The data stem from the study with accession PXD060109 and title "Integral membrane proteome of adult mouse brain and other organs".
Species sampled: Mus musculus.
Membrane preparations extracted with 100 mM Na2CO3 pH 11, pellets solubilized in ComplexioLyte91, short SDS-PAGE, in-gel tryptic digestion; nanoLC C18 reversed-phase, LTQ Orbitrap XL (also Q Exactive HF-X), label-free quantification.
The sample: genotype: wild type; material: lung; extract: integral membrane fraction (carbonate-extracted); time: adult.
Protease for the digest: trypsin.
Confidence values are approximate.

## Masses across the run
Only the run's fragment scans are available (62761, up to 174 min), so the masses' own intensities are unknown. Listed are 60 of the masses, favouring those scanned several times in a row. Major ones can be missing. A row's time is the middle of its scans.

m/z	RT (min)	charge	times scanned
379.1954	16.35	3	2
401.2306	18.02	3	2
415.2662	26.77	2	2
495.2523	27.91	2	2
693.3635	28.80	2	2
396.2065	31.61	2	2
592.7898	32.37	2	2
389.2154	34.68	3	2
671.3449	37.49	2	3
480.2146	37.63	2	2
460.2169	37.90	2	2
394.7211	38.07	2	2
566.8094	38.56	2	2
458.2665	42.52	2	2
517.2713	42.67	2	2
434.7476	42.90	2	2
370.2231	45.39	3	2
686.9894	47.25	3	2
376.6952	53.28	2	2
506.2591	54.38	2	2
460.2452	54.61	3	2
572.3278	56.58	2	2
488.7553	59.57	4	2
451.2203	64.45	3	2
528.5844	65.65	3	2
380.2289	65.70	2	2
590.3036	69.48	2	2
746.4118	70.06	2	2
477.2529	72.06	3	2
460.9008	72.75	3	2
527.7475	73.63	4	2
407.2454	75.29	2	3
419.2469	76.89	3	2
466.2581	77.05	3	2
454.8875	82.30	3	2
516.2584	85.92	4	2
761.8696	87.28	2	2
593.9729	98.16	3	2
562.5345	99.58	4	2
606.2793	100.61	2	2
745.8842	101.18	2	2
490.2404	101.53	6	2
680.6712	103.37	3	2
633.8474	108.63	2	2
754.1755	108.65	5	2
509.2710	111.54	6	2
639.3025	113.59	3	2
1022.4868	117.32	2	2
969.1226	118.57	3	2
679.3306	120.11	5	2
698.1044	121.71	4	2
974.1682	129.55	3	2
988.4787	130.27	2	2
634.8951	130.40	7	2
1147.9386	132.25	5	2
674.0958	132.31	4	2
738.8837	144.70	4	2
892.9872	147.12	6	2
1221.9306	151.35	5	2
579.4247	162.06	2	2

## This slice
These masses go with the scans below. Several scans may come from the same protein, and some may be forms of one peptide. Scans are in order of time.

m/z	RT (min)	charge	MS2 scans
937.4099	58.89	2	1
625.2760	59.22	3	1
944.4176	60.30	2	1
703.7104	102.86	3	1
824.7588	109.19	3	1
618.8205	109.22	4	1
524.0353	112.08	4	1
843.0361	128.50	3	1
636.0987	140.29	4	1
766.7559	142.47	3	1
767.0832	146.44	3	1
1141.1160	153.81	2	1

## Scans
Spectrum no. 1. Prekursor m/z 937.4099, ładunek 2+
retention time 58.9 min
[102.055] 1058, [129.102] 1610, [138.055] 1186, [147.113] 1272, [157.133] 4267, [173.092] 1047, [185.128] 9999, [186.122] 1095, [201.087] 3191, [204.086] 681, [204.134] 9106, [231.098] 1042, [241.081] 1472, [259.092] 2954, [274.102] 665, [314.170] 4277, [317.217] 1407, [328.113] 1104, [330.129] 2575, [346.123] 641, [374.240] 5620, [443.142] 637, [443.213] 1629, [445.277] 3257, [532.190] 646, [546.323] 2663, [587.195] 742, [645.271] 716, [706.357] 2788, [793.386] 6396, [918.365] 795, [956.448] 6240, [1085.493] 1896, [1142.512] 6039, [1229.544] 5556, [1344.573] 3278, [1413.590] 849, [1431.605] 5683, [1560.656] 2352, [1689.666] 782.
Assigned peaks: 147.11 (y1+), 204.13 (y2+), 317.22 (y3+), 374.24 (y4+), 445.28 (y5+), 546.32 (y6+), 706.36 (y7+), 793.39 (y8+), 956.45 (y9+), 1085.49 (y10+), 1142.51 (y11+), 1229.54 (y12+), 1344.57 (y13+), 1431.61 (y14+), 1560.66 (y15+), 185.13 (b2+), 314.17 (b3+), 443.21 (b4+), 645.27 (b6+), 918.37 (b9+), 129.10 (y1-H2O+), 186.12 (y2-H2O+), 1413.59 (y14-H2O+), 157.13 (a2+), 173.09 (int TA), 201.09 (int AE), 231.10 (int EE-CO), 241.08 (int EE-H2O), 259.09 (int EE), 274.10 (int SGE), 328.11 (int EES-H2O), 330.13 (int AEE), 346.12 (int EES), 102.06 (immonium E)
Top hit: IAEESDSGEYSC(cam)TAGIGK - secure

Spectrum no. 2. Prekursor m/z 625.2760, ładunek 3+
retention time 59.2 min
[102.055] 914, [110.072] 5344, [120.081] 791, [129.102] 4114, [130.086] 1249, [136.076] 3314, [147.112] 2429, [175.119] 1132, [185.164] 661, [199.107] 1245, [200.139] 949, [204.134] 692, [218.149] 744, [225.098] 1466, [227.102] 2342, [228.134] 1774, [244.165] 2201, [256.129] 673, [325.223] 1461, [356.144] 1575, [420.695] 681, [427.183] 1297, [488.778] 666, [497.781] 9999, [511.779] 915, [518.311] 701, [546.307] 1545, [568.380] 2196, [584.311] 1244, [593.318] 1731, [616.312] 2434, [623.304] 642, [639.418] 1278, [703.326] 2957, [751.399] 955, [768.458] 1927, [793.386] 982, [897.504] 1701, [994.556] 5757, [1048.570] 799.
The same neutral mass as scan 1, at another charge and at about the same time. Recurring here: scan 1's y1+, y2+ and y8+.
Assigned peaks: 147.11 (y1+), 204.13 (y2+), 793.39 (y8+), 129.10 (y1-H2O+), 130.09 (y1-NH3+), 102.06 (immonium E), 136.08 (immonium Y)
Top hit: IAEESDSGEYSC(cam)TAGIGK - uncertain

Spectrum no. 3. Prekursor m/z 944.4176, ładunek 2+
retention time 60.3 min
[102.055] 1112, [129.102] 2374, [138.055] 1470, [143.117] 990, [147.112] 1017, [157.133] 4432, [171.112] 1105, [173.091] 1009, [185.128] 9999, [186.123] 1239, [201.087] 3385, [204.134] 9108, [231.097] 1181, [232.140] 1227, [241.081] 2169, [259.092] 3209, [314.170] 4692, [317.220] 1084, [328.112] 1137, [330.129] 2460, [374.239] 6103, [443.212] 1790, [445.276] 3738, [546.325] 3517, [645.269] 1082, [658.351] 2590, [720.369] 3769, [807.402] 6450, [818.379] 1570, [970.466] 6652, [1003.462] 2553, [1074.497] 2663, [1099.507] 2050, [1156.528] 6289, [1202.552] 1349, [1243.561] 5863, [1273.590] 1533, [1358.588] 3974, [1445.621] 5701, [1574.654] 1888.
Relative to scan 1, this peptide measures about 14.02 Da heavier. The peaks in common include scan 1's b4+, b6+, y1+, y2+, y3+, y4+, y5+ and y6+. Shifted by that mass: scan 1's y7+ to 720.37, y8+ to 807.40, y9+ to 970.47, y10+ to 1099.51, y11+ to 1156.53.
Assigned peaks: 147.11 (y1+), 204.13 (y2+), 317.22 (y3+), 374.24 (y4+), 445.28 (y5+), 546.33 (y6+), 720.37 (y7+), 807.40 (y8+), 970.47 (y9+), 1099.51 (y10+), 1156.53 (y11+), 1243.56 (y12+), 1358.59 (y13+), 1445.62 (y14+), 1574.65 (y15+), 185.13 (b2+), 314.17 (b3+), 443.21 (b4+), 645.27 (b6+), 129.10 (y1-H2O+), 186.12 (y2-H2O+), 157.13 (a2+), 143.12 (int GI-CO), 171.11 (int GI), 173.09 (int TA), 201.09 (int AE), 231.10 (int EE-CO), 241.08 (int EE-H2O), 259.09 (int EE), 330.13 (int AEE), 102.06 (immonium E)
Top hit: IAEESDSGEYSC(pam)TAGIGK - probable

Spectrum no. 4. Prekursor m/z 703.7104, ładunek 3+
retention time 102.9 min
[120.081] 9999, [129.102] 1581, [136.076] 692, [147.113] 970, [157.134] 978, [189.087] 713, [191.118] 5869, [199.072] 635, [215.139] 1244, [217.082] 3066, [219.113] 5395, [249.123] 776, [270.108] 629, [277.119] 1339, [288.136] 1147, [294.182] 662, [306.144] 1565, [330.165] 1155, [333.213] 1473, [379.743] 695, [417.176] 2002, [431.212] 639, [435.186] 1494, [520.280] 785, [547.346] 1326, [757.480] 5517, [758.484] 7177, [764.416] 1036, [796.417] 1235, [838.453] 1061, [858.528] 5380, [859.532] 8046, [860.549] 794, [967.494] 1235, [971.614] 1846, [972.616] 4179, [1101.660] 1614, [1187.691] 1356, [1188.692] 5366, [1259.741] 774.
Assigned peaks: 838.45 (y7+), 967.49 (y8+), 796.42 (y14++), 277.12 (b2+), 764.42 (y6-NH3+), 249.12 (a2+), 120.08 (immonium F)
Top hit: FEIKPPGM(ox)IIEGDQLHIR - uncertain
Likely co-fragmented peptide: FASEITPITISVK [z=2] - 147.11 (y1+), 219.11 (b2+), 306.14 (b3+), 333.21 (y3+), 435.19 (b4+), 547.35 (y5+), 757.48 (y7+), 858.53 (y8+), 971.61 (y9+), 1187.69 (y11+)

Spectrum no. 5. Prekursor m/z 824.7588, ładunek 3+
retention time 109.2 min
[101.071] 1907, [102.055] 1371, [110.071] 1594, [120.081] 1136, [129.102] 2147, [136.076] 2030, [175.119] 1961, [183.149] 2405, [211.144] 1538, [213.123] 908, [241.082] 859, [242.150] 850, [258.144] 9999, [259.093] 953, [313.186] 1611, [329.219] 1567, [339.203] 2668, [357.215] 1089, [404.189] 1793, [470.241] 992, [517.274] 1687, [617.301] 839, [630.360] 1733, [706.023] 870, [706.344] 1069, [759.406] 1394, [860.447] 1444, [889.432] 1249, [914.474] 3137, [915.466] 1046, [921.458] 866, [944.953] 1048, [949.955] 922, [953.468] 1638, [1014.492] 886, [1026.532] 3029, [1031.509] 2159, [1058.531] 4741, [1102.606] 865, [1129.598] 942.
Assigned peaks: 470.24 (y4+), 617.30 (y5+), 914.47 (y8+), 1129.60 (y10+), 889.43 (y15++), 953.47 (y16++), 1058.53 (y18++), 258.14 (b3+), 357.22 (b4+), 129.10 (y1-H2O+), 921.46 (y16-CH4SO++), 944.95 (y16-NH3++), 1026.53 (y18-CH4SO++), 339.20 (b4-H2O+), 329.22 (a4+), 183.15 (int PI-CO), 211.14 (int PI), 242.15 (int IQ), 101.07 (immonium Q), 102.06 (immonium E), 110.07 (immonium H), 120.08 (immonium F)
Top hit: SGLVPIQVC(cam)EM(ox)LSKPSIFHDAK - probable
Likely co-fragmented peptide: IAQLEEELEEEQGNTELINDR [z=3] - 175.12 (y1+), 313.19 (b3+), 404.19 (y3+), 517.27 (y4+), 630.36 (y5+), 860.45 (y7+), 1031.51 (y9+)

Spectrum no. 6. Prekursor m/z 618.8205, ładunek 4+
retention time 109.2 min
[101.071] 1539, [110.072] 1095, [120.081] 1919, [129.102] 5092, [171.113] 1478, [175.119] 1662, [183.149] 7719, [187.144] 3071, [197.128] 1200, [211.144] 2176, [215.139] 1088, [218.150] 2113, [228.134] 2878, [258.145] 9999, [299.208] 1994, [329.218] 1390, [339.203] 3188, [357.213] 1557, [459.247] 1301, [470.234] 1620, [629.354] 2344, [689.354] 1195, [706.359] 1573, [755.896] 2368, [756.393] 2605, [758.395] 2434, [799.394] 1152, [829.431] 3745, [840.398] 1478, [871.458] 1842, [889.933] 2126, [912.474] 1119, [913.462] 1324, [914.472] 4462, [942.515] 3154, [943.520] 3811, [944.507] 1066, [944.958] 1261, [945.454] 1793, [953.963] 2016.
The same neutral mass as scan 5, at another charge and at about the same time. Recurring here: scan 5's b3+, b4+, y4+ and y8+.
Assigned peaks: 218.15 (y2+), 470.23 (y4+), 914.47 (y8+), 258.15 (b3+), 357.21 (b4+), 129.10 (y1-H2O+), 944.96 (y16-NH3++), 339.20 (b4-H2O+), 329.22 (a4+), 101.07 (immonium Q), 110.07 (immonium H), 120.08 (immonium F), 945.45 (y16-NH3++ M+1)
Top hit: SGLVPIQVC(cam)EM(ox)LSKPSIFHDAK - uncertain
Likely co-fragmented peptide: IGGVQQDTILAEGLHFR [z=3] - 171.11 (b2+), 175.12 (y1+), 228.13 (b3+), 459.25 (y3+), 629.35 (y5+), 758.40 (y6+), 799.39 (b8+), 829.43 (y7+), 912.47 (b9+), 942.52 (y8+)

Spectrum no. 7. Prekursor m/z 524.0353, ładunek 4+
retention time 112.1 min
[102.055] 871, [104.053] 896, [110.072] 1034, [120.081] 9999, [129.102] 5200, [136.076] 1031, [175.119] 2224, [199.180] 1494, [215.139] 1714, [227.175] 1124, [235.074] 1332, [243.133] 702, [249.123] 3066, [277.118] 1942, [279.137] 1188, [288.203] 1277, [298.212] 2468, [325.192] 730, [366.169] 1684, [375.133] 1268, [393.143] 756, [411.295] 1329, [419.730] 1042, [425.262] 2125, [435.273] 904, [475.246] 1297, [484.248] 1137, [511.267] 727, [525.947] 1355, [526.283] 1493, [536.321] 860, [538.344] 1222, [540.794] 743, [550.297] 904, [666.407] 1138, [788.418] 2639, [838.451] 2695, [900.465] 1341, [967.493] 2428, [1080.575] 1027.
Assigned peaks: 175.12 (y1+), 288.20 (y2+), 425.26 (y3+), 538.34 (y4+), 666.41 (y5+), 838.45 (y7+), 419.73 (y7++), 967.49 (y8+), 484.25 (y8++), 1080.58 (y9+), 540.79 (y9++), 788.42 (y14++), 525.95 (y14+++), 277.12 (b2+), 900.47 (b8+), 325.19 (y5-NH3++), 475.25 (y8-H2O++), 249.12 (a2+), 199.18 (int II-CO), 215.14 (int EI-CO), 227.18 (int II), 243.13 (int EI), 102.06 (immonium E), 104.05 (immonium M), 110.07 (immonium H), 120.08 (immonium F), 526.28 (y14+++ M+1)
Top hit: FEIKPPGMIIEGDQLHIR - secure

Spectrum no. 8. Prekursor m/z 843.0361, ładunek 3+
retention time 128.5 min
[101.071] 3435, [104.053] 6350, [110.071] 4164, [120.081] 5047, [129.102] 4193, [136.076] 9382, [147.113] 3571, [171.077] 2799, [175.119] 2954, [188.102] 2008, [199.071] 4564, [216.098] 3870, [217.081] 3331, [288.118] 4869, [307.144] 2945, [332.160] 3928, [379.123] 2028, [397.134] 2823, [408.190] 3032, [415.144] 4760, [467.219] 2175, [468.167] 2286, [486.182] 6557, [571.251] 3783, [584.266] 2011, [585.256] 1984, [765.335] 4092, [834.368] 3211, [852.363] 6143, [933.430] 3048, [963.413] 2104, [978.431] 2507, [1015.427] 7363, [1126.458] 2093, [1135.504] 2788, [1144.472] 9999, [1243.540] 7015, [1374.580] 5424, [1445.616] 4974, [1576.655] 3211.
Assigned peaks: 147.11 (y1+), 307.14 (y2+), 408.19 (y3+), 571.25 (y4+), 1015.43 (y8+), 1144.47 (y9+), 1243.54 (y10+), 1374.58 (y11+), 1445.62 (y12+), 1576.66 (y13+), 963.41 (y16++), 216.10 (b2+), 765.34 (b7+), 129.10 (y1-H2O+), 1126.46 (y9-H2O+), 199.07 (b2-NH3+), 415.14 (b4-NH3+), 486.18 (b5-NH3+), 584.27 (b6-H2O+), 585.26 (b6-NH3+), 834.37 (b8-H2O+), 933.43 (b9-H2O+), 1135.50 (b11-H2O+), 101.07 (a1+), 188.10 (a2+), 217.08 (int SE), 288.12 (int SEA), 104.05 (immonium M), 110.07 (immonium H), 136.08 (immonium Y)
Top hit: QSSEAVYSVMAMVEYSGHYTC(cam)K - secure

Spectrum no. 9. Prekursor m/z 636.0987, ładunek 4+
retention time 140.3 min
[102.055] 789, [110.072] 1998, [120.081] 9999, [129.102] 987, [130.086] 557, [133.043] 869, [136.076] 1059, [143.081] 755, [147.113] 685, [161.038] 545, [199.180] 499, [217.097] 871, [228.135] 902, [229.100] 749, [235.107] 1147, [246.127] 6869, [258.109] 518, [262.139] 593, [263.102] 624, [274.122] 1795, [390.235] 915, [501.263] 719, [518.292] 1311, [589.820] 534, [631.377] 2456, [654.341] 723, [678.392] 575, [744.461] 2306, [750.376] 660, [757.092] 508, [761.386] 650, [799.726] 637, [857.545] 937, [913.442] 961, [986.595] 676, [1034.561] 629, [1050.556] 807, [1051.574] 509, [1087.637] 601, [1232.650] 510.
Assigned peaks: 147.11 (y1+), 262.14 (y2+), 390.24 (y3+), 518.29 (y4+), 631.38 (y5+), 744.46 (y6+), 857.55 (y7+), 986.60 (y8+), 1087.64 (y9+), 274.12 (b2+), 589.82 (b10++), 654.34 (b11++), 129.10 (y1-H2O+), 130.09 (y1-NH3+), 501.26 (y4-NH3+), 133.04 (a1+), 246.13 (a2+), 228.14 (int VQ), 258.11 (int QE), 102.06 (immonium E), 110.07 (immonium H), 120.08 (immonium F)
Top hit: C(cam)IVQVTHLVQEFTEIIIQKDK - secure

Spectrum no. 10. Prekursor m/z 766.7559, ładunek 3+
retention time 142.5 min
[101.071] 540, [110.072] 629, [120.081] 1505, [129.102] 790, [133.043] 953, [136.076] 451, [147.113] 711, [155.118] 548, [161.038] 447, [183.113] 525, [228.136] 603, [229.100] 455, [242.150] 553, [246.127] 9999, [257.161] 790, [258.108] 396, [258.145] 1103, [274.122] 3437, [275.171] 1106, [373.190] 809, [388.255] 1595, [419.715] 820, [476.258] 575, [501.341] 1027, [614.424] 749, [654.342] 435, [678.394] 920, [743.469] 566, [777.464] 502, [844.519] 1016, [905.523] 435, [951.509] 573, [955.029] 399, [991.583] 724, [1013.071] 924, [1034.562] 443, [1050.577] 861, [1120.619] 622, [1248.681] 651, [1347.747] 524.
Compared with scan 9, this peptide measures about 243.12 Da lighter. Shared peaks include that scan's b2+, b11++ and y1+. Shifted by that mass: scan 9's y4+ to 275.17 (y2+ here), y5+ to 388.26 (y3+ here), y6+ to 501.34 (y4+ here), y7+ to 614.42 (y5+ here), y8+ to 743.47 (y6+ here).
Assigned peaks: 147.11 (y1+), 275.17 (y2+), 388.26 (y3+), 501.34 (y4+), 614.42 (y5+), 743.47 (y6+), 844.52 (y7+), 991.58 (y8+), 1120.62 (y9+), 1248.68 (y10+), 1347.75 (y11+), 1013.07 (y17++), 274.12 (b2+), 373.19 (b3+), 419.72 (b7++), 951.51 (b8+), 476.26 (b8++), 1050.58 (b9+), 654.34 (b11++), 129.10 (y1-H2O+), 257.16 (y2-H2O+), 258.15 (y2-NH3+), 955.03 (y16-NH3++), 133.04 (a1+), 246.13 (a2+), 228.14 (int VQ), 242.15 (int IQ), 258.11 (int QE), 101.07 (immonium Q), 110.07 (immonium H), 120.08 (immonium F)
Top hit: C(cam)IVQVTHLVQEFTEIIIQK - secure

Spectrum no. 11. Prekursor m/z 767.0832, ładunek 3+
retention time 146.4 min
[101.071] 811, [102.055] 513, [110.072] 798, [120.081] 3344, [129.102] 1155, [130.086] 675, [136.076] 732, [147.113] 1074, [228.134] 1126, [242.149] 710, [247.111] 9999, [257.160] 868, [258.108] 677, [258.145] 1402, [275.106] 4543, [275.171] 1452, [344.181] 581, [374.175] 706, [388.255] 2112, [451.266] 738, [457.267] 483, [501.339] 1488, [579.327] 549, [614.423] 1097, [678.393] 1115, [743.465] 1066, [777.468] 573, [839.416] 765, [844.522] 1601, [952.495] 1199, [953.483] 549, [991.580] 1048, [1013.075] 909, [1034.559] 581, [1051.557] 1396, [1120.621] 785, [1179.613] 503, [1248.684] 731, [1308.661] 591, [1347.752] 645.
Assigned peaks: no ion series assigned
Top hit: none found

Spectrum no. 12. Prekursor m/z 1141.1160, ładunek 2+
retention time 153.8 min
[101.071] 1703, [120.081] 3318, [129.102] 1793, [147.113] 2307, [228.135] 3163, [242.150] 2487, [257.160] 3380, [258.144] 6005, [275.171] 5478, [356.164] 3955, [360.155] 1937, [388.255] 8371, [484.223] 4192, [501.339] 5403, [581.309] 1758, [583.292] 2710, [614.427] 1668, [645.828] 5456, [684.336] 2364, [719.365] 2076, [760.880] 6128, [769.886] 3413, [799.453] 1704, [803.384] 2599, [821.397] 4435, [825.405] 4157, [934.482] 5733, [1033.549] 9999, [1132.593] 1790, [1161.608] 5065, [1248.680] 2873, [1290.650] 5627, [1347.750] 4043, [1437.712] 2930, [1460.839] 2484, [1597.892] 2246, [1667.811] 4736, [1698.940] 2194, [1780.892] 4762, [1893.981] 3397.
Assigned peaks: 147.11 (y1+), 275.17 (y2+), 388.26 (y3+), 501.34 (y4+), 614.43 (y5+), 1248.68 (y10+), 1347.75 (y11+), 1460.84 (y12+), 1597.89 (y13+), 799.45 (y13++), 1698.94 (y14+), 484.22 (b4+), 583.29 (b5+), 684.34 (b6+), 821.40 (b7+), 934.48 (b8+), 1033.55 (b9+), 1161.61 (b10+), 581.31 (b10++), 1290.65 (b11+), 645.83 (b11++), 1437.71 (b12+), 719.37 (b12++), 769.89 (b13++), 1667.81 (b14+), 1780.89 (b15+), 1893.98 (b16+), 129.10 (y1-H2O+), 257.16 (y2-H2O+), 258.14 (y2-NH3+), 803.38 (b7-H2O+), 760.88 (b13-H2O++), 825.41 (b14-H2O++), 1132.59 (prec-NH3++), 228.14 (int VQ), 242.15 (int IQ), 101.07 (immonium Q), 120.08 (immonium F)
Top hit: C(cam)IVQ(-nh3)VTHLVQEFTEIIIQK - outside chance

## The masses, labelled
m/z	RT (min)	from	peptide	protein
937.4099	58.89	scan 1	IAEESDSGEYSC(cam)TAGIGK	Pecam1
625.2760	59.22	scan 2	IAEESDSGEYSC(cam)TAGIGK (uncertain)	Pecam1, if the peptide is right
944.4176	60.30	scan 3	IAEESDSGEYSC(pam)TAGIGK	Pecam1
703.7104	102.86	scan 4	FEIKPPGM(ox)IIEGDQLHIR (uncertain)	Pecam1, if the peptide is right
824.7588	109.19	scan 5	SGLVPIQVC(cam)EM(ox)LSKPSIFHDAK	Pecam1
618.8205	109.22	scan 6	SGLVPIQVC(cam)EM(ox)LSKPSIFHDAK (uncertain)	Pecam1, if the peptide is right
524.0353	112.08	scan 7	FEIKPPGMIIEGDQLHIR	Pecam1
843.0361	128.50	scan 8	QSSEAVYSVMAMVEYSGHYTC(cam)K	Pecam1
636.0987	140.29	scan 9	C(cam)IVQVTHLVQEFTEIIIQKDK	Pecam1
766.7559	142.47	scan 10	C(cam)IVQVTHLVQEFTEIIIQK	Pecam1
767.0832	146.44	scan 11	unassigned	-
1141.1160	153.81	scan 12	C(cam)IVQ(-nh3)VTHLVQEFTEIIIQK (only a guess)	Pecam1, if the peptide is right

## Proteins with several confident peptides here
- Scans 1, 3, 5, 7, 8, 9 and 10: 6 peptides of Platelet endothelial cell adhesion molecule (Pecam1, Q08481). These scans cover residues 227-265, 273-294, 364-381 and 386-407 of its 727 residues. Scans 2, 4, 6 and 12 may belong here too.